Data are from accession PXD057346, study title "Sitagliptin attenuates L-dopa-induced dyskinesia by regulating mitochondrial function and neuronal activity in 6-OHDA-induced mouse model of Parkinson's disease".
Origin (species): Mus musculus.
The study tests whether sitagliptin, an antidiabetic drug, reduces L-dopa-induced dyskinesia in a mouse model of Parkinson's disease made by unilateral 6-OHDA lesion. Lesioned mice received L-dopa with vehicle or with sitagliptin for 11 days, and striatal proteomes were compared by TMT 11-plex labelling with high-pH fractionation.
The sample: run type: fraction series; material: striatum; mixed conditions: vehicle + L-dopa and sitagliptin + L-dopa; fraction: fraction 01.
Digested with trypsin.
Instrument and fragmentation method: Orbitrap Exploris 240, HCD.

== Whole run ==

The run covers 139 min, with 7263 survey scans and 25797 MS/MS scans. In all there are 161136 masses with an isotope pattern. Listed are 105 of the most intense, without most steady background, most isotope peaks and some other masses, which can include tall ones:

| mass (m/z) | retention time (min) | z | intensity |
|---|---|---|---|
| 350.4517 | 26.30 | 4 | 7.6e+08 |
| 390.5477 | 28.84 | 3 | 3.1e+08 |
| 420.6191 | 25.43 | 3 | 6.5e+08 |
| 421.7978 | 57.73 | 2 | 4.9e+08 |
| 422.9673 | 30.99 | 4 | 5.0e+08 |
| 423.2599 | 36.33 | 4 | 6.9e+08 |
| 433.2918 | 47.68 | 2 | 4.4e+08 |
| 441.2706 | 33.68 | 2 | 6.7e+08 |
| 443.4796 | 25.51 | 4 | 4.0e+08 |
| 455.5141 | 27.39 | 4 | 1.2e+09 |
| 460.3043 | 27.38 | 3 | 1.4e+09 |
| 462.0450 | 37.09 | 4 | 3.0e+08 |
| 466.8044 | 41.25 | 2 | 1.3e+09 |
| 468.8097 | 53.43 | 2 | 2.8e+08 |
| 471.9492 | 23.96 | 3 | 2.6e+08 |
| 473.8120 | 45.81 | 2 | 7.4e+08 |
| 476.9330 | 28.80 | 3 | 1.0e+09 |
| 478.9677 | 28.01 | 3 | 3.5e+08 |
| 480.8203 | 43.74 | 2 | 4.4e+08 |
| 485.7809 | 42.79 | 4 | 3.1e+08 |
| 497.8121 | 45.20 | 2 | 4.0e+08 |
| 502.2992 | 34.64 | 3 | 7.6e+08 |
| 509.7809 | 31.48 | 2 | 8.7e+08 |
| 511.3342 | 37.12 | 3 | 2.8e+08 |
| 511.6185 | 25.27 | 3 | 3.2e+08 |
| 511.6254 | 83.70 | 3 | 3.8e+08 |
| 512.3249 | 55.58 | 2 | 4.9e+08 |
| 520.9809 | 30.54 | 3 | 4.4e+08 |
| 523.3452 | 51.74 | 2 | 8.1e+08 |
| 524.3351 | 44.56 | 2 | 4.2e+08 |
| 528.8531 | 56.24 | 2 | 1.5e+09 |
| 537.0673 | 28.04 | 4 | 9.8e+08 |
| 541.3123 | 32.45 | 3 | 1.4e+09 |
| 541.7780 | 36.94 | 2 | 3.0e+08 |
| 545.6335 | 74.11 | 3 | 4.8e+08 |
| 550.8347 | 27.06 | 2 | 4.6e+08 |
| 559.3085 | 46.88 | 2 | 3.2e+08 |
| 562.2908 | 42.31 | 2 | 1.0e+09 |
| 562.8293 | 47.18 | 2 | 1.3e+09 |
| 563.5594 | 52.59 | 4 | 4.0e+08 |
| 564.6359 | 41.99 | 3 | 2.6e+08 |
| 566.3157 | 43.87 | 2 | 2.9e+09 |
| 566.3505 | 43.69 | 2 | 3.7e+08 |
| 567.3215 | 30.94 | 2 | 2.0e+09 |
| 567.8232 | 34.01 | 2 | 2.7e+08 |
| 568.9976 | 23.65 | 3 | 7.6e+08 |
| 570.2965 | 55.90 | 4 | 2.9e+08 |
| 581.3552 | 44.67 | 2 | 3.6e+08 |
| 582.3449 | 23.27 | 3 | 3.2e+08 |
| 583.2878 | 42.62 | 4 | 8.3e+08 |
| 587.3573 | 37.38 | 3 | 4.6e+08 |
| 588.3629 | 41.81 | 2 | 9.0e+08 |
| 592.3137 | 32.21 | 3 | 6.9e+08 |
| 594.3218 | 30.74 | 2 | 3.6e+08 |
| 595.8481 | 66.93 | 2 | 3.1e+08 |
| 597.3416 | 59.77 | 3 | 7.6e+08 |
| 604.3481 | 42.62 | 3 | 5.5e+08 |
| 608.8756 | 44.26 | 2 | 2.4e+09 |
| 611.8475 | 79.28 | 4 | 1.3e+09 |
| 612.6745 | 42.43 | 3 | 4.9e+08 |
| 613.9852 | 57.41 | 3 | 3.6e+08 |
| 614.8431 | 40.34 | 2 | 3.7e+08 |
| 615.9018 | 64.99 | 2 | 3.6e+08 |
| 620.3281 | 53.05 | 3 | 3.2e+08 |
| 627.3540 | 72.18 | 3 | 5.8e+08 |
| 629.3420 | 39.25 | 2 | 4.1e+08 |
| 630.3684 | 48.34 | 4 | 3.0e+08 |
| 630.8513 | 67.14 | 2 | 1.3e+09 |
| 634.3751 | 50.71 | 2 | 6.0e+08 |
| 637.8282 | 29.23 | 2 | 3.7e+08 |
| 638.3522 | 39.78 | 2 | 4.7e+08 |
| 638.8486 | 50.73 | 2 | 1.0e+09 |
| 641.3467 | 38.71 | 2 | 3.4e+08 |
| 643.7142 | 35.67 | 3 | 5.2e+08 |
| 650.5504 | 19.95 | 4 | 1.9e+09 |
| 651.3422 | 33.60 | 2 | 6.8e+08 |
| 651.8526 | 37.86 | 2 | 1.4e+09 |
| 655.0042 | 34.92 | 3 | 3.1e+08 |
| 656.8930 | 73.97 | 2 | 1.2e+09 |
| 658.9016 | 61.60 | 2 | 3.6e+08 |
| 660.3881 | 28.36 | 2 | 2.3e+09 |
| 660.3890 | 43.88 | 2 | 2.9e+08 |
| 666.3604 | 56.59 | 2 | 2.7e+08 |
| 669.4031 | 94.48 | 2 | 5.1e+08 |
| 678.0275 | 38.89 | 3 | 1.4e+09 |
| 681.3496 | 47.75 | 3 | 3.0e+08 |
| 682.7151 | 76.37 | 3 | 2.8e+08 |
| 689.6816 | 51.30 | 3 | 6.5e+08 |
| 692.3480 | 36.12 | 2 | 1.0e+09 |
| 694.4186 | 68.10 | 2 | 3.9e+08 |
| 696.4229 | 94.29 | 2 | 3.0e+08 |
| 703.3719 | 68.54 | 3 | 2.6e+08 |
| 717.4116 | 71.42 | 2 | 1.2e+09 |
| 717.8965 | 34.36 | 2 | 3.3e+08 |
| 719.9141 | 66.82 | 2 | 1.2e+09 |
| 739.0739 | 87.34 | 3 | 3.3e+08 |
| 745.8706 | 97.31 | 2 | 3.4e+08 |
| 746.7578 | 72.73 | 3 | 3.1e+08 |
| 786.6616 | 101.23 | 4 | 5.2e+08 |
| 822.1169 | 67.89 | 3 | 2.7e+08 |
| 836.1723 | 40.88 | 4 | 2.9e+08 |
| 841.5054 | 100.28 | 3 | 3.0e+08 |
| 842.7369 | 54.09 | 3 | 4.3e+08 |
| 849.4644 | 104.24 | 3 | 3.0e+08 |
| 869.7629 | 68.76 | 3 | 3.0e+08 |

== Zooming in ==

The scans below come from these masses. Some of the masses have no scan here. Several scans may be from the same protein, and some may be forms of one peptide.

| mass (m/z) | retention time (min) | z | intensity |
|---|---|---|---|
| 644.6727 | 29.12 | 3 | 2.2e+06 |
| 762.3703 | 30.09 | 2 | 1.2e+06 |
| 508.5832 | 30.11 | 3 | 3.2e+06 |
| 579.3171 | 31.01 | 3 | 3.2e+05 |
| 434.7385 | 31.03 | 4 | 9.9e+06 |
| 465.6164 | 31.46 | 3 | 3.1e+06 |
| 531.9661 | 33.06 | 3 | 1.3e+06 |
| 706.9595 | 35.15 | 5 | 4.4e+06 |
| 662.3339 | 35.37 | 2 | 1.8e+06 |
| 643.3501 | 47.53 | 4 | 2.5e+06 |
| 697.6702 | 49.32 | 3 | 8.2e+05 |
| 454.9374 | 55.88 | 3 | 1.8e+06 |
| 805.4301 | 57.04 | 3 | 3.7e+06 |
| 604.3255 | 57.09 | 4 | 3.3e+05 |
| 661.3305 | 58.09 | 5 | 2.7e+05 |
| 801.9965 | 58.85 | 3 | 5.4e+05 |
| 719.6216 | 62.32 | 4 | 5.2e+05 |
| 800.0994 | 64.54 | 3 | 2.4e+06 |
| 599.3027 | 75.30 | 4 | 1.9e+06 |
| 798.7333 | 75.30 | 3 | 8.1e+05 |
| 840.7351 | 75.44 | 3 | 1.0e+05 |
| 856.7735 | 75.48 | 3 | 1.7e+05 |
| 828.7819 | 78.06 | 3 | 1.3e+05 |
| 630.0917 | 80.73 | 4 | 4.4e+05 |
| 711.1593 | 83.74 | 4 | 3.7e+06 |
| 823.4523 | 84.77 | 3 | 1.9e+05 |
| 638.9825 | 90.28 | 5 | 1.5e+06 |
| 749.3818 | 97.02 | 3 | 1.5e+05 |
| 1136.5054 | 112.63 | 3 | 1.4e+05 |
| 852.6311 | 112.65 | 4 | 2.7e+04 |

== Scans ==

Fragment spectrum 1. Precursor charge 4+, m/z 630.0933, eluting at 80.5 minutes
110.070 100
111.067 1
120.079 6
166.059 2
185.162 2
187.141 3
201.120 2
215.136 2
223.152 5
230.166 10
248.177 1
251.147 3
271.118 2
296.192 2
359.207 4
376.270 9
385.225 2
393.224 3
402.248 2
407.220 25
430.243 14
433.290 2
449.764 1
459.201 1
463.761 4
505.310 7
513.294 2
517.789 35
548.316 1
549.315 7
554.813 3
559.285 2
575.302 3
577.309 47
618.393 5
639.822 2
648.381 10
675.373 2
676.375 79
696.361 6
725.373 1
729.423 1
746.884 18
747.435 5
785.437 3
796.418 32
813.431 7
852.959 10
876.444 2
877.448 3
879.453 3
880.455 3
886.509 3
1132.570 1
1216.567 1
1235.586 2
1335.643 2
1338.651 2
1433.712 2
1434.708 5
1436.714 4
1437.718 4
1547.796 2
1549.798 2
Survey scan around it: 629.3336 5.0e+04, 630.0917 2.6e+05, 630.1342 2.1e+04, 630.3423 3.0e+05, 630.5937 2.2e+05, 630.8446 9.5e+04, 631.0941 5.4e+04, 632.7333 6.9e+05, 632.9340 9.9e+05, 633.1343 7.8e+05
Match: [TMT6plex]-EAFVHIVTLEDMREIEK[TMT6plex]
Confidence: 99%
From: RNA-binding protein 12 (Rbm12, Q8R4X3)
Assigned peaks: 376.270 = y1; 505.310 = y2; 618.393 = y3; 747.435 = y4; 517.789 = y6^2; 575.302 = y7^2; 639.822 = y8^2; 696.361 = y9^2; 746.884 = y10^2; 796.418 = y11^2; 852.959 = y12^2; 359.207 = b1; 430.243 = b2; 577.309 = b3; 676.375 = b4; 813.431 = b5; 407.220 = b5^2; 463.761 = b6^2; 513.294 = b7^2; 729.423 = y4-H2O; 886.509 = y5-NH3; 1132.570 = y7-NH3; 554.813 = b8-H2O^2; 877.448 = b13-NH3^2; 402.248 = a2; 549.315 = a3; 648.381 = a4; 785.437 = a5; 187.141 = internal TL-CO; 201.120 = internal VT; 215.136 = internal TL; 223.152 = internal HI-CO; 251.147 = internal HI; 459.201 = internal TLED; 110.070 = imm(H); 120.079 = imm(F); 230.166 = intact tag

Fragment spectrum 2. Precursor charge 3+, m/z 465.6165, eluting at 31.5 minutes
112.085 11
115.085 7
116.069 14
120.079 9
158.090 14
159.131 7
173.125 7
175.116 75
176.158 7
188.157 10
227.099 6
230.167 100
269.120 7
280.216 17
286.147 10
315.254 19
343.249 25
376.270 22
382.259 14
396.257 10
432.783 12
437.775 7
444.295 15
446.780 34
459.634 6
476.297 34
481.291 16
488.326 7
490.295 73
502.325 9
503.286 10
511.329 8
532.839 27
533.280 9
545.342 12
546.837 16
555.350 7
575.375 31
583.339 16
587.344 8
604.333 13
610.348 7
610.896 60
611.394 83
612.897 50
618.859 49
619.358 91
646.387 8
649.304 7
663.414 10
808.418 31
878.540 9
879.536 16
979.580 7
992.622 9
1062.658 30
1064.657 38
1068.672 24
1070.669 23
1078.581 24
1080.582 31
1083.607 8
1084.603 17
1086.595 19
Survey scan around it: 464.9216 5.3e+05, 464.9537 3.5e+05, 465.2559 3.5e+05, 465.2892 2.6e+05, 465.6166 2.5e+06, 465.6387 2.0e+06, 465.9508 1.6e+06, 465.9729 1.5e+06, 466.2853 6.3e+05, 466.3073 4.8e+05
Match: [TMT6plex]-K[TMT6plex]GFTSLQR
Confidence: 99%
From: SLIT and NTRK-like protein 1 (Slitrk1, Q810C1)
Assigned peaks: 175.116 = y1; 503.286 = y4; 604.333 = y5; 808.418 = y7; 396.257 = b3^2; 446.780 = b4^2; 979.580 = b5; 490.295 = b5^2; 546.837 = b6^2; 158.090 = y1-NH3; 286.147 = y2-NH3; 437.775 = b4-H2O^2; 481.291 = b5-H2O^2; 112.085 = imm(R-NH3); 120.079 = imm(F); 230.167 = intact tag

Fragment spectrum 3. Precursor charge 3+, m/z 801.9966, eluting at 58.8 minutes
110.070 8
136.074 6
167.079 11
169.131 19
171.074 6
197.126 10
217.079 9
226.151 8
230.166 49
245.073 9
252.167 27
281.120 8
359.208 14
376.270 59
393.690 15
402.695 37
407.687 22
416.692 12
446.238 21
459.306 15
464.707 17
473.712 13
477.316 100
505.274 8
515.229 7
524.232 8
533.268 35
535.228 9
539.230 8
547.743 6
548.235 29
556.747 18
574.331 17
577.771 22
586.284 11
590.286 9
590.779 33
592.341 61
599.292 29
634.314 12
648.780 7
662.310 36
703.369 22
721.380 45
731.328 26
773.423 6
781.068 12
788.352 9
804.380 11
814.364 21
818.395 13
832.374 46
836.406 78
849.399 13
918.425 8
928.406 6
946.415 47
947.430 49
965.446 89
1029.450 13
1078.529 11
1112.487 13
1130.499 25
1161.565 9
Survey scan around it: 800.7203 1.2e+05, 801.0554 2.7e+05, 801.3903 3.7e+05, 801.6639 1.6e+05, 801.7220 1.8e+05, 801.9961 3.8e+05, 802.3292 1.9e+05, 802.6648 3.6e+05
Match: none found

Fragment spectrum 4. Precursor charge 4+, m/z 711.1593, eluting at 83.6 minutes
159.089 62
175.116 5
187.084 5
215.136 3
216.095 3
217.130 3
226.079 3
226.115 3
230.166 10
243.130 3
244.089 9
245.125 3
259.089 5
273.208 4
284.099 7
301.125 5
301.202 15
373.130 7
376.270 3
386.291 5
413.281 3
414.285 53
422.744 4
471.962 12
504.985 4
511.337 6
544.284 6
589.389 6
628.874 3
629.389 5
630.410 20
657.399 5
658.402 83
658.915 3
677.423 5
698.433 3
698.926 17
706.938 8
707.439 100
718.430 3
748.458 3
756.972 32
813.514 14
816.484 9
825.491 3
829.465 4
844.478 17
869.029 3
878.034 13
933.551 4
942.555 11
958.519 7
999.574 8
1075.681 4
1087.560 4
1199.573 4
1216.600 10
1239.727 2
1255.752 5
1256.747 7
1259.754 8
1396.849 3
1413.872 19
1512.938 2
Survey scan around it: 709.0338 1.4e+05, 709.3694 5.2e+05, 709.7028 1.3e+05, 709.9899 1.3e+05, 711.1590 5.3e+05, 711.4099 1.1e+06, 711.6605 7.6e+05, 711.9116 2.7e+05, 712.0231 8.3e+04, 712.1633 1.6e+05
Match: [TMT6plex]-ALPFWNEEIVPQIK[TMT6plex]EGK[TMT6plex]R
Confidence: 99%
From: Phosphoglycerate mutase 1 (Pgam1, Q9DBJ1)
Assigned peaks: 175.116 = y1; 589.389 = y3; 718.430 = y4; 1075.681 = y5; 658.915 = y7^2; 1413.872 = y8; 707.439 = y8^2; 471.962 = y8^3; 1512.938 = y9; 756.972 = y9^2; 504.985 = y9^3; 813.514 = y10^2; 878.034 = y11^2; 942.555 = y12^2; 999.574 = y13^2; 301.202 = b1; 414.285 = b2; 511.337 = b3; 658.402 = b4; 844.478 = b5; 958.519 = b6; 1087.560 = b7; 1216.600 = b8; 1396.849 = y8-NH3; 698.433 = y8-H2O^2; 698.926 = y8-NH3^2; 748.458 = y9-NH3^2; 869.029 = y11-H2O^2; 933.551 = y12-H2O^2; 1199.573 = b8-NH3; 273.208 = a1; 386.291 = a2; 630.410 = a4; 816.484 = a5; 215.136 = internal EI-CO; 216.095 = internal NE-CO; 217.130 = internal PF-CO; 226.079 = internal NE-H2O; 226.115 = internal PQ; 243.130 = internal EI; 244.089 = internal NE; 245.125 = internal PF; 259.089 = internal EE; 301.125 = internal WN; 373.130 = internal NEE; 544.284 = internal LPFW; 657.399 = internal IK[TMT6plex]EG; 825.491 = internal PQIK[TMT6plex]E; 159.089 = imm(W); 230.166 = intact tag

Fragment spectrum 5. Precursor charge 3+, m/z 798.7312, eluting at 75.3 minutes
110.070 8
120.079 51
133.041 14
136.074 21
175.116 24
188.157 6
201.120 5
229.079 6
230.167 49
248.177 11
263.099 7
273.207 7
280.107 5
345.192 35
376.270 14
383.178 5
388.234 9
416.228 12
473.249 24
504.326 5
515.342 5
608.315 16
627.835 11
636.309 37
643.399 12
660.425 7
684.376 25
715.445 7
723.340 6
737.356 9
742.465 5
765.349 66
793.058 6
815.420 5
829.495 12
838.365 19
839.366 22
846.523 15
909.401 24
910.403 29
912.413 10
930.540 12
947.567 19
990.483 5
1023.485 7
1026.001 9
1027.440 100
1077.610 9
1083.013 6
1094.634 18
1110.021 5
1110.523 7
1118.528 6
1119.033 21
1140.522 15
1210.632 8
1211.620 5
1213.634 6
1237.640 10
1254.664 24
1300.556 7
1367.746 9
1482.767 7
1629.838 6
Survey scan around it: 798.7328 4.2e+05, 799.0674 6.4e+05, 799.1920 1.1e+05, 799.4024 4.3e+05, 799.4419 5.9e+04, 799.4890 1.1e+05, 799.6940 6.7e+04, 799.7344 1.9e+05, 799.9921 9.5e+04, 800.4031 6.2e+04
Match: [TMT6plex]-DAGYEFDIC[Carbamidomethyl]FTSVQK[TMT6plex]R
Confidence: 99%
From: Phosphoglycerate mutase 1 (Pgam1, Q9DBJ1)
Assigned peaks: 175.116 = y1; 660.425 = y3; 846.523 = y5; 947.567 = y6; 1094.634 = y7; 1254.664 = y8; 627.835 = y8^2; 1367.746 = y9; 684.376 = y9^2; 1482.767 = y10; 1629.838 = y11; 815.420 = y11^2; 345.192 = b1; 416.228 = b2; 473.249 = b3; 636.309 = b4; 765.349 = b5; 912.413 = b6; 1027.440 = b7; 1140.522 = b8; 1300.556 = b9; 515.342 = y2-NH3; 643.399 = y3-NH3; 742.465 = y4-NH3; 829.495 = y5-NH3; 930.540 = y6-NH3; 1077.610 = y7-NH3; 1237.640 = y8-NH3; 388.234 = a2; 608.315 = a4; 737.356 = a5; 793.058 = p-NH3^3; 263.099 = internal FD; 120.079 = imm(F); 133.041 = imm(C(cam)); 136.074 = imm(Y); 230.167 = intact tag

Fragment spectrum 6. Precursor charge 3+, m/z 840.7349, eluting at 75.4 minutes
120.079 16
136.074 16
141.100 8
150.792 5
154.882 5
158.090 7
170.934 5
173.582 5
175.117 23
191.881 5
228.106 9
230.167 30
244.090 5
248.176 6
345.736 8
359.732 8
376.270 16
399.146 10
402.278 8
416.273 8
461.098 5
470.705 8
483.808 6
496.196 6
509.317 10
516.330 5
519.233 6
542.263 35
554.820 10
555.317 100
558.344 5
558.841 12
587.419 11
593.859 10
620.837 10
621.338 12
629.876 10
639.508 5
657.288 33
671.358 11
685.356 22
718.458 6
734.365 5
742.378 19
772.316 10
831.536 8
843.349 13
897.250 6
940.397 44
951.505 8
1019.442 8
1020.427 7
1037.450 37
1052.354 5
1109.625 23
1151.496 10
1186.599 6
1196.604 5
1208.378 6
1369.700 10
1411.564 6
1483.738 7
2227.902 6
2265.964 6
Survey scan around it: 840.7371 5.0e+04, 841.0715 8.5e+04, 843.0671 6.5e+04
Match: [TMT6plex]-K[TMT6plex]MLYDMENPPADDYFGR
Confidence: 99%
From: Lipoma-preferred partner homolog (Lpp, Q8BFW7)
Assigned peaks: 175.117 = y1; 542.263 = y4; 657.288 = y5; 772.316 = y6; 843.349 = y7; 940.397 = y8; 470.705 = y8^2; 1037.450 = y9; 519.233 = y9^2; 1151.496 = y10; 1411.564 = y12; 587.419 = b1; 718.458 = b2; 359.732 = b2^2; 831.536 = b3; 416.273 = b3^2; 1109.625 = b5; 555.317 = b5^2; 620.837 = b6^2; 1369.700 = b7; 685.356 = b7^2; 1483.738 = b8; 742.378 = b8^2; 158.090 = y1-NH3; 1019.442 = y9-H2O; 1020.427 = y9-NH3; 244.090 = internal EN; 399.146 = internal PADD; 496.196 = internal PPADD; 120.079 = imm(F); 136.074 = imm(Y); 230.167 = intact tag; 621.338 = b6^2+i

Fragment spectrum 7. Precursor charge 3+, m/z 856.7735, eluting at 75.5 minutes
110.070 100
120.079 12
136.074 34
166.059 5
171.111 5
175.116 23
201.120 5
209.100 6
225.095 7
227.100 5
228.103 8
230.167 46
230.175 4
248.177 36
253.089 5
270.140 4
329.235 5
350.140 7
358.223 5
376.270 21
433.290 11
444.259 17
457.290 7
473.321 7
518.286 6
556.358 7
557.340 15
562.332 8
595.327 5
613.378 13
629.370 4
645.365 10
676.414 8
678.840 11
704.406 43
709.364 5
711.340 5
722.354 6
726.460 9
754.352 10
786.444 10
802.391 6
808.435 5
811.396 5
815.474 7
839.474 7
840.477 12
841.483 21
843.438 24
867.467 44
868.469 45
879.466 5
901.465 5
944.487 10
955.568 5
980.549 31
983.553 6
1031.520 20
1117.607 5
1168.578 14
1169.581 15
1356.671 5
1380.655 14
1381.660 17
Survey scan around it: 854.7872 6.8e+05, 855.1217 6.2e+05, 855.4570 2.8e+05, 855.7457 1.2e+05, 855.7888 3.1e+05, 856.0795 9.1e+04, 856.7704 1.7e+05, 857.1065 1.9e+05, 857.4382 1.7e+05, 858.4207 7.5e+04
Match: [TMT6plex]-VDLFYLHAPDHSTPVEETLR
Confidence: 99%
From: Aflatoxin B1 aldehyde reductase member 2 (Akr7a2, Q8CG76)
Assigned peaks: 175.116 = y1; 518.286 = y4; 843.438 = y7; 944.487 = y8; 1031.520 = y9; 1168.578 = y10; 1380.655 = y12; 329.235 = b1; 444.259 = b2; 557.340 = b3; 704.406 = b4; 867.467 = b5; 980.549 = b6; 1117.607 = b7; 676.414 = a4; 839.474 = a5; 209.100 = internal HA; 225.095 = internal HS; 253.089 = internal DH; 350.140 = internal PDH; 110.070 = imm(H); 120.079 = imm(F); 136.074 = imm(Y); 230.167 = intact tag; 868.469 = b5+i; 1169.581 = y10+i; 1381.660 = y12+i

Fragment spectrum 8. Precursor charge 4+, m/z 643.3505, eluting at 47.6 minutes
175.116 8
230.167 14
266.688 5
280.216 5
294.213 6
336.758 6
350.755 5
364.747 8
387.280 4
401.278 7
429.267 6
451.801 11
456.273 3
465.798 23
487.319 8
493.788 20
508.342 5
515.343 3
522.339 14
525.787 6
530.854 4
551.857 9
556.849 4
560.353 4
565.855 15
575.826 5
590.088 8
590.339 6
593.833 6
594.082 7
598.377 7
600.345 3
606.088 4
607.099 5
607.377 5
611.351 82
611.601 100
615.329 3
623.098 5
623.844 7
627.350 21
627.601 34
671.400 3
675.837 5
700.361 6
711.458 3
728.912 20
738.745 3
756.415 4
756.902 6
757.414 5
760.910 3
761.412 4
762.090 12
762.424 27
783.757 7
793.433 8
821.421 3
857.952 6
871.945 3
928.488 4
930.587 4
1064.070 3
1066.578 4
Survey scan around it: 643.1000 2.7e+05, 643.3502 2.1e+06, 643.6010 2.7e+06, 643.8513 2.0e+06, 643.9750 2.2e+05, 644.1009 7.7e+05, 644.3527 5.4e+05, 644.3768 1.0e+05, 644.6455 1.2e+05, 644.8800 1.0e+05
Match: [TMT6plex]-K[TMT6plex]LTELSM[Oxidation]QDEELM[Oxidation]K[TMT6plex]R
Confidence: 99%
From: Mitochondrial import inner membrane translocase subunit Tim10 (Timm10, P62073)
Assigned peaks: 175.116 = y1; 266.688 = y2^2; 525.787 = y6^2; 294.213 = b1^2; 350.755 = b2^2; 401.278 = b3^2; 930.587 = b4; 465.798 = b4^2; 522.339 = b5^2; 565.855 = b6^2; 760.910 = b9^2; 515.343 = y2-NH3; 493.788 = y6-CH4SO^2; 556.849 = b6-H2O^2; 627.350 = p-CH4SO^4; 230.167 = intact tag; 627.601 = p-CH4SO^4+i; 761.412 = b9^2+i

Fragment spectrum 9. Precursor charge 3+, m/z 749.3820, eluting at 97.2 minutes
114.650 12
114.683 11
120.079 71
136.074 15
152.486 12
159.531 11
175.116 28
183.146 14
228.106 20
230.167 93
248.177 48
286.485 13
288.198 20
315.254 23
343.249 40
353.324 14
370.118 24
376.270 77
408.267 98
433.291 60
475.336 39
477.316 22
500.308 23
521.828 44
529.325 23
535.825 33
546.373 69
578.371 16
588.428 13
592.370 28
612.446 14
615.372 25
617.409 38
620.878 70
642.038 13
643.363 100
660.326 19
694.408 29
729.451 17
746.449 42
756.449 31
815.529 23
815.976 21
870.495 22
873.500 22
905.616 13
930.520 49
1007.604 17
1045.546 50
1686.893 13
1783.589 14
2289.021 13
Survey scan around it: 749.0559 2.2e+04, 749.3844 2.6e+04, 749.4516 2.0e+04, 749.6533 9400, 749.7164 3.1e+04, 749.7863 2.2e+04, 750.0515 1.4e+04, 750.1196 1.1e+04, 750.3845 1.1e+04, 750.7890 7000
Match: no reliable match

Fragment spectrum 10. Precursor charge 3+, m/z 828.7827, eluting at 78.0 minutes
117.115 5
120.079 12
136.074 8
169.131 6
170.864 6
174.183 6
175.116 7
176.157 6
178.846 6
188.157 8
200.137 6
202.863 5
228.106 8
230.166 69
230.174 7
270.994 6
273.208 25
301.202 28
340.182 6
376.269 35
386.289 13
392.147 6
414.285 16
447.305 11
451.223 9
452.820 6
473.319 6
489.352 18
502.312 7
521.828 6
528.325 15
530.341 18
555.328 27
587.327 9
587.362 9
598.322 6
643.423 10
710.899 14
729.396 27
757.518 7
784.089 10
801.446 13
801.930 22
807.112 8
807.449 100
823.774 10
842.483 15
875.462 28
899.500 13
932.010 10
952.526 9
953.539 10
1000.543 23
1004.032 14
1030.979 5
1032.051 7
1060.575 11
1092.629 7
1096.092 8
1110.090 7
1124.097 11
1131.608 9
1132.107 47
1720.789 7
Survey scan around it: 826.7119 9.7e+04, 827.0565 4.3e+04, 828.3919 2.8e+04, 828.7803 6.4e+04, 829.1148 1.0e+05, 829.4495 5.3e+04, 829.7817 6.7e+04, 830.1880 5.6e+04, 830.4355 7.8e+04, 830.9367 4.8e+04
Match: [TMT6plex]-AINSNLGTPVDRYFLM[Oxidation]AK[TMT6plex]
Confidence: 99%
From: Uncharacterized aarF domain-containing protein kinase 5 (Adck5, Q80V03)
Assigned peaks: 376.269 = y1; 447.305 = y2; 587.327 = y7^2; 301.202 = b1; 414.285 = b2; 528.325 = b3; 729.396 = b5; 842.483 = b6; 899.500 = b7; 1000.543 = b8; 530.341 = y3-CH4SO; 643.423 = y4-CH4SO; 555.328 = y7-CH4SO^2; 273.208 = a1; 386.289 = a2; 807.449 = p-CH4SO^3; 120.079 = imm(F); 136.074 = imm(Y); 230.166 = intact tag

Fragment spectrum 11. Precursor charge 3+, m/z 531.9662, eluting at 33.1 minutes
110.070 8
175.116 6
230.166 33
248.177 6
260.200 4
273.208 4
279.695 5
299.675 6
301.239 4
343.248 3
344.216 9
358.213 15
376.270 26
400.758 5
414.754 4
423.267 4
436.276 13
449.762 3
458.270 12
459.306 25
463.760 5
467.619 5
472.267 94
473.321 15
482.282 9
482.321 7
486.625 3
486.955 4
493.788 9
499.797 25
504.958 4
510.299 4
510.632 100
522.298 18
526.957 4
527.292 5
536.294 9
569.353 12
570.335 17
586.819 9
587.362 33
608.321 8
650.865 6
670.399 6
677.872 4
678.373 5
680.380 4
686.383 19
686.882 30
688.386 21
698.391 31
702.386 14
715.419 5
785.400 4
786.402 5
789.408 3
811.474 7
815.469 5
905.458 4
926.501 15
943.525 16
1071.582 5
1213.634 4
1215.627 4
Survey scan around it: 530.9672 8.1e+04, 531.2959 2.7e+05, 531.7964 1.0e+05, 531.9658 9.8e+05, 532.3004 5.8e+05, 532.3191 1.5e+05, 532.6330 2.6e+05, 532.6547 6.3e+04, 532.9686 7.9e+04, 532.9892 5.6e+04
Match: [TMT6plex]-LRSELDQM[Oxidation]K[TMT6plex]
Confidence: 99%
From: Liprin-alpha-2 (Ppfia2, Q8BSS9)
Assigned peaks: 376.270 = y1; 343.248 = b1; 715.419 = b4; 358.213 = b4^2; 414.754 = b5^2; 943.525 = b6; 472.267 = b6^2; 1071.582 = b7; 536.294 = b7^2; 459.306 = y2-CH4SO; 587.362 = y3-CH4SO; 702.386 = y4-CH4SO; 815.469 = y5-CH4SO; 482.321 = b2-NH3; 569.353 = b3-NH3; 698.391 = b4-NH3; 811.474 = b5-NH3; 926.501 = b6-NH3; 527.292 = b7-H2O^2; 510.632 = p-CH4SO^3; 230.166 = intact tag

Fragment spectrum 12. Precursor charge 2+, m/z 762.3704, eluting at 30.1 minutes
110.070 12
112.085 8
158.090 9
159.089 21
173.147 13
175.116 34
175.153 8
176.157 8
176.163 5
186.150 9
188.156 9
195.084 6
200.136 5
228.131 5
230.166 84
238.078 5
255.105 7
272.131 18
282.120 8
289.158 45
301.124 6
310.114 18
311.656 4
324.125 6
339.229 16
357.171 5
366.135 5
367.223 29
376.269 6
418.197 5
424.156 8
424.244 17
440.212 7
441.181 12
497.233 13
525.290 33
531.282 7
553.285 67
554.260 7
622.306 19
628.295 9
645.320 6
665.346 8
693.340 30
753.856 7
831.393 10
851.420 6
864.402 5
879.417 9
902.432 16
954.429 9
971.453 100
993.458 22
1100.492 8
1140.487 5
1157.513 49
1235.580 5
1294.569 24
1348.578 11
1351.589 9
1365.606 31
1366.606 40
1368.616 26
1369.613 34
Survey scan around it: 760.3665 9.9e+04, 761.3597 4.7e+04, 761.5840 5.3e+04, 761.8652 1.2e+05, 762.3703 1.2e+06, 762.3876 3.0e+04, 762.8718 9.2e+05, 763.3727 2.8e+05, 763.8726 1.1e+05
Match: [TMT6plex]-HGES[Dehydrated]AWNLENR
Confidence: 90%
From: Phosphoglycerate mutase 1 (Pgam1, Q9DBJ1)
Assigned peaks: 175.116 = y1; 289.158 = y2; 418.197 = y3; 531.282 = y4; 645.320 = y5; 831.393 = y6; 902.432 = y7; 971.453 = y8; 1100.492 = y9; 1157.513 = y10; 367.223 = b1; 424.244 = b2; 553.285 = b3; 622.306 = b4; 693.340 = b5; 879.417 = b6; 440.212 = b6^2; 993.458 = b7; 497.233 = b7^2; 1235.580 = b9; 158.090 = y1-NH3; 272.131 = y2-NH3; 628.295 = y5-NH3; 954.429 = y8-NH3; 1140.487 = y10-NH3; 339.229 = a1; 525.290 = a3; 665.346 = a5; 851.420 = a6; 753.856 = p-NH3^2; 200.136 = internal NL-CO; 228.131 = internal NL; 301.124 = internal WN; 357.171 = internal NLE; 441.181 = internal S[Dehydrated]AWN; 110.070 = imm(H); 112.085 = imm(R-NH3); 159.089 = imm(W); 230.166 = intact tag

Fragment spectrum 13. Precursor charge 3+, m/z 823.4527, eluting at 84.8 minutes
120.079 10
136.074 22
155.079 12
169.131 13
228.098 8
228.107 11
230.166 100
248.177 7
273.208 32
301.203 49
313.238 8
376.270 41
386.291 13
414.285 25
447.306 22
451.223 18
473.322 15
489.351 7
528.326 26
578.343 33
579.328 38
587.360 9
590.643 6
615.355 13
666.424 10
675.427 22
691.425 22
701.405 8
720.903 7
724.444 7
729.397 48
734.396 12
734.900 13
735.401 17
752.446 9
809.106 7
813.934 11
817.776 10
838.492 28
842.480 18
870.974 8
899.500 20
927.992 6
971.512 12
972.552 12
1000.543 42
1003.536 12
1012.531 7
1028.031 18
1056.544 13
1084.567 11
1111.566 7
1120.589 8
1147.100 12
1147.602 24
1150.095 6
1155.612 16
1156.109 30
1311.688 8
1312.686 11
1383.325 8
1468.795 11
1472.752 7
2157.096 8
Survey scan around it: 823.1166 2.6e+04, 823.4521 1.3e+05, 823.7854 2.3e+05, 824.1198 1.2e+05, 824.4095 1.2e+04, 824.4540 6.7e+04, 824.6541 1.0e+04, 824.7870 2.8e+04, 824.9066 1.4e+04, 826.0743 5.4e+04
Against scan 10, this peptide measures about 15.99 Da lighter. Recurring here: scan 10's b2, b3, b5, b6, b7, b8, y1 and y2. Moved by the same mass, divided by the ion's charge: that scan's y7^2 to 579.328.
Match: [TMT6plex]-AINSNLGTPVDRYFLMAK[TMT6plex]
Confidence: 99%
From: Uncharacterized aarF domain-containing protein kinase 5 (Adck5, Q80V03)
Assigned peaks: 376.270 = y1; 447.306 = y2; 578.343 = y3; 691.425 = y4; 838.492 = y5; 579.328 = y7^2; 1468.795 = y10; 734.900 = y10^2; 813.934 = y12^2; 1028.031 = y16^2; 1084.567 = y17^2; 301.203 = b1; 414.285 = b2; 528.326 = b3; 615.355 = b4; 729.397 = b5; 842.480 = b6; 899.500 = b7; 1000.543 = b8; 1311.688 = b11; 734.396 = b12^2; 273.208 = a1; 386.291 = a2; 587.360 = a4; 701.405 = a5; 972.552 = a8; 817.776 = p-NH3^3; 120.079 = imm(F); 136.074 = imm(Y); 230.166 = intact tag; 735.401 = y10^2+i; 1312.686 = b11+i

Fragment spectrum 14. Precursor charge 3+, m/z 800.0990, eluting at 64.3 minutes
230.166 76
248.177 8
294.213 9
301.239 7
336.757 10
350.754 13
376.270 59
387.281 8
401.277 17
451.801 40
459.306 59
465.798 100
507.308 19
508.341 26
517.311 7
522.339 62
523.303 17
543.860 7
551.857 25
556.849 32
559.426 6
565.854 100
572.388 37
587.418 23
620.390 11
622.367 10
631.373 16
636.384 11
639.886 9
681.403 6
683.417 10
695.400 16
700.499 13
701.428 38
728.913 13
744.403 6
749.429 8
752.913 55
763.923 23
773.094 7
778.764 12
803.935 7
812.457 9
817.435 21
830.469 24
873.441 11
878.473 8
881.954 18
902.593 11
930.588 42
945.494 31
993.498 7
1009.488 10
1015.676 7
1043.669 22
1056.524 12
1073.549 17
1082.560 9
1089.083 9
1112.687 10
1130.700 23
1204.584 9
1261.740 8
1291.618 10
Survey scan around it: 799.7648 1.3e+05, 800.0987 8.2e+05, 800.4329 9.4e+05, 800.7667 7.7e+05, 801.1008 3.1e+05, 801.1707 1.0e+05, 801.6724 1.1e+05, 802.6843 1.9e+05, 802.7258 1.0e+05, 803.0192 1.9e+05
Against scan 8, the neutral mass is about 172.10 Da lighter. Recurring here: scan 8's b1^2, b2^2, b3^2, b4, b4^2, b5^2 and b6^2.
Match: [TMT6plex]-K[TMT6plex]LTELSMQDEELM[Oxidation]K[TMT6plex]
Confidence: 99%
From: Mitochondrial import inner membrane translocase subunit Tim10 (Timm10, P62073)
Assigned peaks: 376.270 = y1; 523.303 = y2; 636.384 = y3; 1009.488 = y6; 587.418 = b1; 294.213 = b1^2; 700.499 = b2; 350.754 = b2^2; 401.277 = b3^2; 930.588 = b4; 465.798 = b4^2; 1043.669 = b5; 522.339 = b5^2; 1130.700 = b6; 565.854 = b6^2; 1261.740 = b7; 631.373 = b7^2; 695.400 = b8^2; 752.913 = b9^2; 817.435 = b10^2; 881.954 = b11^2; 459.306 = y2-CH4SO; 572.388 = y3-CH4SO; 701.428 = y4-CH4SO; 830.469 = y5-CH4SO; 945.494 = y6-CH4SO; 1073.549 = y7-CH4SO; 1204.584 = y8-CH4SO; 1291.618 = y9-CH4SO; 1112.687 = b6-H2O; 556.849 = b6-H2O^2; 622.367 = b7-H2O^2; 744.403 = b9-NH3^2; 873.441 = b11-NH3^2; 559.426 = a1; 902.593 = a4; 1015.676 = a5; 778.764 = p-CH4SO^3; 230.166 = intact tag

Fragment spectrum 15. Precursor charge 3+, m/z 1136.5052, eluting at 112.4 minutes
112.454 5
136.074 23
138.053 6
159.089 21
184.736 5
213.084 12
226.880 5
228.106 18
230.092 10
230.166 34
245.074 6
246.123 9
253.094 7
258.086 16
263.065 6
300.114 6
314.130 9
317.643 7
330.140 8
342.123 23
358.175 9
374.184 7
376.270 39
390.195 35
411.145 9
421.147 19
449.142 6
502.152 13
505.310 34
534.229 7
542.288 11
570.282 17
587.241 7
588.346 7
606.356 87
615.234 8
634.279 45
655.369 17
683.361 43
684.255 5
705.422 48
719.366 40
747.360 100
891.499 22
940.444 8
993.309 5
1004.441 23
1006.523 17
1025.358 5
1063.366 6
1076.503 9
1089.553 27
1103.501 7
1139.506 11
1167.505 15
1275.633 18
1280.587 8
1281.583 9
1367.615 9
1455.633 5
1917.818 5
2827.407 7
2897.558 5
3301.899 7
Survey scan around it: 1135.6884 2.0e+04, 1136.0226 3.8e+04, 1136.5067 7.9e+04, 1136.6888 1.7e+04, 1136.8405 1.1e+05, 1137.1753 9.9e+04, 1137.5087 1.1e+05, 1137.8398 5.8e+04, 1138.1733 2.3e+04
Match: [TMT6plex]-C[Carbamidomethyl]PM[Oxidation]IPC[Carbamidomethyl]YISSPDEC[Carbamidomethyl]LWM[Oxidation]DWVTEK[TMT6plex]
Confidence: 99%
From: Metalloproteinase inhibitor 2 (Timp2, P25785)
Assigned peaks: 376.270 = y1; 505.310 = y2; 606.356 = y3; 705.422 = y4; 891.499 = y5; 1006.523 = y6; 390.195 = b1; 634.279 = b3; 747.360 = b4; 1004.441 = b6; 1167.505 = b7; 1280.587 = b8; 1367.615 = b9; 588.346 = y3-H2O; 1089.553 = y7-CH4SO; 1275.633 = y8-CH4SO; 570.282 = b3-CH4SO; 683.361 = b4-CH4SO; 940.444 = b6-CH4SO; 1103.501 = b7-CH4SO; 719.366 = a4; 1139.506 = a7; 213.084 = internal PD; 230.092 = internal PC[Carbamidomethyl]-CO; 245.074 = internal DE; 258.086 = internal PC[Carbamidomethyl]; 263.065 = internal M[Oxidation]D; 300.114 = internal SPD; 342.123 = internal PDE; 358.175 = internal PM[Oxidation]I; 421.147 = internal PC[Carbamidomethyl]Y; 449.142 = internal WM[Oxidation]D; 502.152 = internal PDEC[Carbamidomethyl]; 534.229 = internal IPC[Carbamidomethyl]Y; 615.234 = internal PDEC[Carbamidomethyl]L; 136.074 = imm(Y); 159.089 = imm(W); 230.166 = intact tag; 1281.583 = b8+i

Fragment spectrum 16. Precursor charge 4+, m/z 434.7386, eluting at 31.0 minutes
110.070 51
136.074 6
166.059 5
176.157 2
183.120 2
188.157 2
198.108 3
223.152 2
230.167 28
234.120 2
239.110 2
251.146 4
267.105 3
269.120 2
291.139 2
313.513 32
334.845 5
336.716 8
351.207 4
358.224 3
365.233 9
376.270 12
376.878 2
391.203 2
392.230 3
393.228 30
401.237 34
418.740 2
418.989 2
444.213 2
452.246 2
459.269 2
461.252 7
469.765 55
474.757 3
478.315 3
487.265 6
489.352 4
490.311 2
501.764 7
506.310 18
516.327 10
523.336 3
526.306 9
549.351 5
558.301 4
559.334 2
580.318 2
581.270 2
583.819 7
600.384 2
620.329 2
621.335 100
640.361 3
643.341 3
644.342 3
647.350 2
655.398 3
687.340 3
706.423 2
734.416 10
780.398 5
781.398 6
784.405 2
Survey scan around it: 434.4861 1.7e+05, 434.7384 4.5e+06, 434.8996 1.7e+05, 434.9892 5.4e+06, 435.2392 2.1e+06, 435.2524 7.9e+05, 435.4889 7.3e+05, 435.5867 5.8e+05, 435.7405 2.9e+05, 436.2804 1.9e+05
Match: [TMT6plex]-YLDIHERM[Oxidation]GK[TMT6plex]
Confidence: 98%
From: Mitochondrial import inner membrane translocase subunit Tim10 (Timm10, P62073)
Assigned peaks: 376.270 = y1; 580.318 = y3; 501.764 = y6^2; 334.845 = y6^3; 558.301 = y7^2; 393.228 = b1; 506.310 = b2; 621.335 = b3; 734.416 = b4; 516.327 = y3-CH4SO; 469.765 = y6-CH4SO^2; 526.306 = y7-CH4SO^2; 365.233 = a1; 478.315 = a2; 706.423 = a4; 418.740 = p-CH4SO^4; 223.152 = internal IH-CO; 239.110 = internal HE-CO; 251.146 = internal IH; 267.105 = internal HE; 110.070 = imm(H); 136.074 = imm(Y); 230.167 = intact tag; 418.989 = p-CH4SO^4+i

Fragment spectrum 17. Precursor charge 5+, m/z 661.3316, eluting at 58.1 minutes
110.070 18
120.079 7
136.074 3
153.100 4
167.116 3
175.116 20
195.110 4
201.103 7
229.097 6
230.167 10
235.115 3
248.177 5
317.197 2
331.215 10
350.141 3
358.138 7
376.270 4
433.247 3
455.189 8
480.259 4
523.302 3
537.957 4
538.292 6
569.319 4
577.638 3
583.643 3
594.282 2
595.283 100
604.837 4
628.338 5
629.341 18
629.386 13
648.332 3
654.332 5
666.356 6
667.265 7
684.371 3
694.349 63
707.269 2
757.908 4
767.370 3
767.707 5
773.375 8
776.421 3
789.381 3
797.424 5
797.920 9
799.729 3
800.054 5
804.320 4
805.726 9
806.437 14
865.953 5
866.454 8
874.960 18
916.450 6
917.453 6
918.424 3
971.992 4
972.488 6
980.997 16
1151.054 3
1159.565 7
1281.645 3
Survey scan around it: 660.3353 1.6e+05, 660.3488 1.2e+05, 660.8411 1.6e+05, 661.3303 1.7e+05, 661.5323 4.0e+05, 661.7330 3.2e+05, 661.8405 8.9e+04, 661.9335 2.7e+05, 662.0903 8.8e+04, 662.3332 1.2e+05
Match: [TMT6plex]-SYDVPPPPMEPDHPFYSNISK[TMT6plex]DRR
Confidence: 99%
From: Phosphoglycerate mutase 1 (Pgam1, Q9DBJ1)
Assigned peaks: 175.116 = y1; 331.215 = y2; 684.371 = y9^2; 757.908 = y10^2; 806.437 = y11^2; 537.957 = y11^3; 874.960 = y12^2; 583.643 = y12^3; 980.997 = y14^2; 654.332 = y14^3; 1159.565 = y17^2; 773.375 = y17^3; 805.726 = y18^3; 317.197 = b1; 480.259 = b2; 595.283 = b3; 694.349 = b4; 797.424 = y11-H2O^2; 797.920 = y11-NH3^2; 865.953 = y12-H2O^2; 866.454 = y12-NH3^2; 971.992 = y14-H2O^2; 972.488 = y14-NH3^2; 1151.054 = y17-NH3^2; 666.356 = a4; 167.116 = internal PP-CO; 195.110 = internal PP; 201.103 = internal PM-CO; 229.097 = internal PM; 235.115 = internal HP; 350.141 = internal PDH; 358.138 = internal PME; 455.189 = internal PPME; 629.386 = internal K[TMT6plex]DR; 667.265 = internal PPMEPD; 707.269 = internal PMEPDH; 110.070 = imm(H); 120.079 = imm(F); 136.074 = imm(Y); 230.167 = intact tag; 538.292 = y11^3+i

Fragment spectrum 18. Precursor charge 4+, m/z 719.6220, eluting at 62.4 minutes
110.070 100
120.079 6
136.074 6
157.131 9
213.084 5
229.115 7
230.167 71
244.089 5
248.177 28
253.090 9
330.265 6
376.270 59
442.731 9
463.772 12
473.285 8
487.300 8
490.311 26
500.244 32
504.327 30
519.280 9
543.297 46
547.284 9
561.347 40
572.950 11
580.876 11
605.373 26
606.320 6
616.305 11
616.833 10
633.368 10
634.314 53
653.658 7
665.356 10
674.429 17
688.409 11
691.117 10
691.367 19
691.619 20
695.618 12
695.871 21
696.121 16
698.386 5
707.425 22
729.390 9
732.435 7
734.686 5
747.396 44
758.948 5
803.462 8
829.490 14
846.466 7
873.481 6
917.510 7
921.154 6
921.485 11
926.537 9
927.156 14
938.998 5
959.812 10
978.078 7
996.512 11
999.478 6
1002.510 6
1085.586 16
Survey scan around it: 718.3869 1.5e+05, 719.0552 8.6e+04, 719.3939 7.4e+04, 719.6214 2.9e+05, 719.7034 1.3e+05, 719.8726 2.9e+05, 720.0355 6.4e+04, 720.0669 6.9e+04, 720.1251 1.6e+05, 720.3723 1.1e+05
Match: [TMT6plex]-ESTSIHDMNDK[TMT6plex]LENELANK[TMT6plex]
Confidence: 99%
From: Liprin-alpha-2 (Ppfia2, Q8BSS9)
Assigned peaks: 376.270 = y1; 490.311 = y2; 561.347 = y3; 674.429 = y4; 917.510 = y6; 758.948 = y9^2; 873.481 = y11^2; 938.998 = y12^2; 996.512 = y13^2; 547.284 = b3; 634.314 = b4; 747.396 = b5; 442.731 = b6^2; 999.478 = b7; 500.244 = b7^2; 572.950 = b11^3; 653.658 = b13^3; 734.686 = b15^3; 473.285 = y2-NH3; 616.305 = b4-H2O; 729.390 = b5-H2O; 606.320 = a4; 244.089 = internal EN; 253.090 = internal HD; 110.070 = imm(H); 230.167 = intact tag

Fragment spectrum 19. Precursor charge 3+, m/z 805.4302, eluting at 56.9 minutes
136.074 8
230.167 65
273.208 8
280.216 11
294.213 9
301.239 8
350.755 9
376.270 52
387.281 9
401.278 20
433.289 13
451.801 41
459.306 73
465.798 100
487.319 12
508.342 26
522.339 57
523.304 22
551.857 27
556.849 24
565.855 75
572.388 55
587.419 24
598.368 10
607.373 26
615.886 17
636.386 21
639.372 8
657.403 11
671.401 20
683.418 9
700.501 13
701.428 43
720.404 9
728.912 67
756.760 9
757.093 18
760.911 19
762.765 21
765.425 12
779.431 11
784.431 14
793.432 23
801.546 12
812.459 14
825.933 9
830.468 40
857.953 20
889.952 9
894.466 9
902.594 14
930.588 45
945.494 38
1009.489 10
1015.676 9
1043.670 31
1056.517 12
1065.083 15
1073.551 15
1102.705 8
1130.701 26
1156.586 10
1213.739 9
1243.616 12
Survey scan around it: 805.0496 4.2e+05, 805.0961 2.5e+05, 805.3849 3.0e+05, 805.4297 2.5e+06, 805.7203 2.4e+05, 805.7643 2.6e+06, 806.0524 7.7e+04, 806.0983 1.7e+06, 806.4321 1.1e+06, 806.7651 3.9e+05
Relative to scan 14, the neutral mass is about 15.99 Da heavier. The peaks in common include that scan's b5, b5^2, b6, b6^2, y1, y2, y3 and y6. Shifted by that mass, divided by the ion's charge: scan 14's b7^2 to 639.372, b9^2 to 760.911, b11^2 to 889.952.
Match: [TMT6plex]-K[TMT6plex]LTELSM[Oxidation]QDEELM[Oxidation]K[TMT6plex]
Confidence: 99%
From: Mitochondrial import inner membrane translocase subunit Tim10 (Timm10, P62073)
Assigned peaks: 376.270 = y1; 523.304 = y2; 636.386 = y3; 765.425 = y4; 894.466 = y5; 1009.489 = y6; 587.419 = b1; 294.213 = b1^2; 700.501 = b2; 350.755 = b2^2; 801.546 = b3; 401.278 = b3^2; 930.588 = b4; 465.798 = b4^2; 1043.670 = b5; 522.339 = b5^2; 1130.701 = b6; 565.855 = b6^2; 639.372 = b7^2; 760.911 = b9^2; 889.952 = b11^2; 459.306 = y2-CH4SO; 572.388 = y3-CH4SO; 701.428 = y4-CH4SO; 830.468 = y5-CH4SO; 945.494 = y6-CH4SO; 1073.551 = y7-CH4SO; 556.849 = b6-H2O^2; 1213.739 = b7-CH4SO; 902.594 = a4; 1015.676 = a5; 1102.705 = a6; 230.167 = intact tag

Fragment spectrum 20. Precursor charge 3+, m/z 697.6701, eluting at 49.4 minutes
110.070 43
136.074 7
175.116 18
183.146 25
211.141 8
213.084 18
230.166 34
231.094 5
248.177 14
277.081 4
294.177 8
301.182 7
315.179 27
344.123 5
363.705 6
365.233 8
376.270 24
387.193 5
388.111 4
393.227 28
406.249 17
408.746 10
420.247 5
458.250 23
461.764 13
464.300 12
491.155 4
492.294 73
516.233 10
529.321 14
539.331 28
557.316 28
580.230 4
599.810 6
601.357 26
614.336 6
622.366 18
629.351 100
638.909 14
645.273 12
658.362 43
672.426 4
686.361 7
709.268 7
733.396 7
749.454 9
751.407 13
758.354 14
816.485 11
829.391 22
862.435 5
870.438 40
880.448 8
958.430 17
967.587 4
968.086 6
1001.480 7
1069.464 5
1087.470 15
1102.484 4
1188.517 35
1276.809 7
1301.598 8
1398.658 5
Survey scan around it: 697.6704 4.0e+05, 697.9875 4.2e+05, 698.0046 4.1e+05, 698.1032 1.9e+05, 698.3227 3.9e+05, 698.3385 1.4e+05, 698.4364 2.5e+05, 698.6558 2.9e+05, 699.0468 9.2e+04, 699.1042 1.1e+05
Match: [TMT6plex]-YVHPLTEEAIEEM[Oxidation]ER
Confidence: 99%
From: Ferrochelatase, mitochondrial (Fech, P22315)
Assigned peaks: 175.116 = y1; 580.230 = y4; 709.268 = y5; 393.227 = b1; 492.294 = b2; 629.351 = b3; 315.179 = b3^2; 363.705 = b4^2; 420.247 = b5^2; 599.810 = b8^2; 387.193 = y3-CH4SO; 516.233 = y4-CH4SO; 645.273 = y5-CH4SO; 758.354 = y6-CH4SO; 829.391 = y7-CH4SO; 958.430 = y8-CH4SO; 1087.470 = y9-CH4SO; 1188.517 = y10-CH4SO; 1301.598 = y11-CH4SO; 1398.658 = y12-CH4SO; 461.764 = b6-H2O^2; 365.233 = a1; 464.300 = a2; 601.357 = a3; 110.070 = imm(H); 136.074 = imm(Y); 230.166 = intact tag
Looks chimeric with: [TMT6plex]-NNVTPDMM[Oxidation]EEM[Oxidation]YK[TMT6plex], charge 3, m/z 697.99; its peaks: 376.270 = y1; 458.250 = b2; 539.331 = y2; 557.316 = b3; 658.362 = b4; 686.361 = y3; 870.438 = b6; 1001.480 = b7

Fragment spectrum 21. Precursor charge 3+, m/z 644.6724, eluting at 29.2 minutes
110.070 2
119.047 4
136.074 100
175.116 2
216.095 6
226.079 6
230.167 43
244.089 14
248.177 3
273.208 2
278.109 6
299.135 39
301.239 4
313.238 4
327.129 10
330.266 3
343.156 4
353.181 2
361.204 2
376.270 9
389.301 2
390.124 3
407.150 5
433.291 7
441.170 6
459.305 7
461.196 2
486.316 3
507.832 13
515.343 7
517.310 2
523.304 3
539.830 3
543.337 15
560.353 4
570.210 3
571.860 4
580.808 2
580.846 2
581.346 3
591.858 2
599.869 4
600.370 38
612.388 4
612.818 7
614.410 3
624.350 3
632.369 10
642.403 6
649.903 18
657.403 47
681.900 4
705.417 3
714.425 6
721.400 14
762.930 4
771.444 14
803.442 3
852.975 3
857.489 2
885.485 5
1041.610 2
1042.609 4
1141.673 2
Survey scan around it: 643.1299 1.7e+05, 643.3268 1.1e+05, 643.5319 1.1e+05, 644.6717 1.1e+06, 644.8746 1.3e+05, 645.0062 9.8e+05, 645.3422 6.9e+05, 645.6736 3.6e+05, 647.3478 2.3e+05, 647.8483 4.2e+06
Match: YYNEVGQK[TMT6plex]PTM[Oxidation]K[TMT6plex]
Confidence: 99%
From: Ferrochelatase, mitochondrial (Fech, P22315)
Assigned peaks: 376.270 = y1; 523.304 = y2; 624.350 = y3; 721.400 = y4; 361.204 = y4^2; 539.830 = y5^2; 632.369 = y7^2; 681.900 = y8^2; 803.442 = y10^2; 327.129 = b2; 441.170 = b3; 570.210 = b4; 459.305 = y2-CH4SO; 560.353 = y3-CH4SO; 657.403 = y4-CH4SO; 507.832 = y5-CH4SO^2; 600.370 = y7-CH4SO^2; 649.903 = y8-CH4SO^2; 771.444 = y10-CH4SO^2; 299.135 = a2; 343.156 = internal NEV; 407.150 = internal YNE; 543.337 = internal GQK[TMT6plex]; 642.403 = internal VGQK[TMT6plex]; 136.074 = imm(Y); 230.167 = intact tag

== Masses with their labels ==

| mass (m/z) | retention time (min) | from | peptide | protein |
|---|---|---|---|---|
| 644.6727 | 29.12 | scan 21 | YYNEVGQK[TMT6plex]PTM[Oxidation]K[TMT6plex] | Fech |
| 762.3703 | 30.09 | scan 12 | [TMT6plex]-HGES[Dehydrated]AWNLENR | Pgam1 |
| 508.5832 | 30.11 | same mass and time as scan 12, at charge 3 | [TMT6plex]-HGES[Dehydrated]AWNLENR | Pgam1 |
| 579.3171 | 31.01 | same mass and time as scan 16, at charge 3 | [TMT6plex]-YLDIHERM[Oxidation]GK[TMT6plex] | Timm10 |
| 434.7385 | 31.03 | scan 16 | [TMT6plex]-YLDIHERM[Oxidation]GK[TMT6plex] | Timm10 |
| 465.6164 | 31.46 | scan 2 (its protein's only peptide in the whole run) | [TMT6plex]-K[TMT6plex]GFTSLQR | Slitrk1 (rests on one peptide) |
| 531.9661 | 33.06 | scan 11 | [TMT6plex]-LRSELDQM[Oxidation]K[TMT6plex] | Ppfia2 |
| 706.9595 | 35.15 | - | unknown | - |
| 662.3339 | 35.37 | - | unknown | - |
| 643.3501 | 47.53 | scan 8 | [TMT6plex]-K[TMT6plex]LTELSM[Oxidation]QDEELM[Oxidation]K[TMT6plex]R | Timm10 |
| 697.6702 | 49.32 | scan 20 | [TMT6plex]-YVHPLTEEAIEEM[Oxidation]ER | Fech |
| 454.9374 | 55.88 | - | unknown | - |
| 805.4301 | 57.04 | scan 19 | [TMT6plex]-K[TMT6plex]LTELSM[Oxidation]QDEELM[Oxidation]K[TMT6plex] | Timm10 |
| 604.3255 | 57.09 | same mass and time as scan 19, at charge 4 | [TMT6plex]-K[TMT6plex]LTELSM[Oxidation]QDEELM[Oxidation]K[TMT6plex] | Timm10 |
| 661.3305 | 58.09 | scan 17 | [TMT6plex]-SYDVPPPPMEPDHPFYSNISK[TMT6plex]DRR | Pgam1 |
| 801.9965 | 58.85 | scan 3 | unknown | - |
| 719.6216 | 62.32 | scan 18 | [TMT6plex]-ESTSIHDMNDK[TMT6plex]LENELANK[TMT6plex] | Ppfia2 |
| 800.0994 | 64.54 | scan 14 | [TMT6plex]-K[TMT6plex]LTELSMQDEELM[Oxidation]K[TMT6plex] | Timm10 |
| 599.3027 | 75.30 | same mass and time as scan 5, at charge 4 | [TMT6plex]-DAGYEFDIC[Carbamidomethyl]FTSVQK[TMT6plex]R | Pgam1 |
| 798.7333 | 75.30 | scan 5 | [TMT6plex]-DAGYEFDIC[Carbamidomethyl]FTSVQK[TMT6plex]R | Pgam1 |
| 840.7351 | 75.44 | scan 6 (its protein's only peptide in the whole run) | [TMT6plex]-K[TMT6plex]MLYDMENPPADDYFGR | Lpp (rests on one peptide) |
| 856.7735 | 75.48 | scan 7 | [TMT6plex]-VDLFYLHAPDHSTPVEETLR | Akr7a2 |
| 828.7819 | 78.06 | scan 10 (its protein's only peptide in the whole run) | [TMT6plex]-AINSNLGTPVDRYFLM[Oxidation]AK[TMT6plex] | Adck5 (rests on one peptide) |
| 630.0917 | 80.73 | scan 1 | [TMT6plex]-EAFVHIVTLEDMREIEK[TMT6plex] | Rbm12 |
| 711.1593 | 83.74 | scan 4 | [TMT6plex]-ALPFWNEEIVPQIK[TMT6plex]EGK[TMT6plex]R | Pgam1 |
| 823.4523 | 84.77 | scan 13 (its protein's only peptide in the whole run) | [TMT6plex]-AINSNLGTPVDRYFLMAK[TMT6plex] | Adck5 (rests on one peptide) |
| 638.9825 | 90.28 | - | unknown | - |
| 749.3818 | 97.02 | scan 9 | unknown | - |
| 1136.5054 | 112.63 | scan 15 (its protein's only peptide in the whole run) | [TMT6plex]-C[Carbamidomethyl]PM[Oxidation]IPC[Carbamidomethyl]YISSPDEC[Carbamidomethyl]LWM[Oxidation]DWVTEK[TMT6plex] | Timp2 (rests on one peptide) |
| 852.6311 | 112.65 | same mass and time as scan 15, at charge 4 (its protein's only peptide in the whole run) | [TMT6plex]-C[Carbamidomethyl]PM[Oxidation]IPC[Carbamidomethyl]YISSPDEC[Carbamidomethyl]LWM[Oxidation]DWVTEK[TMT6plex] | Timp2 (rests on one peptide) |

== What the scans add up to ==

- Scans 4, 5, 12 and 17: 4 peptides of Phosphoglycerate mutase 1 (Pgam1, Q9DBJ1). These scans cover residues 11-21, 47-62, 118-141 and 163-180 of its 254 residues.
- Scans 8, 14, 16 and 19: 3 peptides of Mitochondrial import inner membrane translocase subunit Tim10 (Timm10, P62073). These scans cover residues 58-82 of its 90 residues.
- Scans 11 and 18: 2 peptides of Liprin-alpha-2 (Ppfia2, Q8BSS9). These scans cover residues 353-371 and 525-533 of its 1257 residues.
- Scans 20 and 21: 2 peptides of Ferrochelatase, mitochondrial (Fech, P22315). These scans cover residues 164-178 and 208-219 of its 422 residues.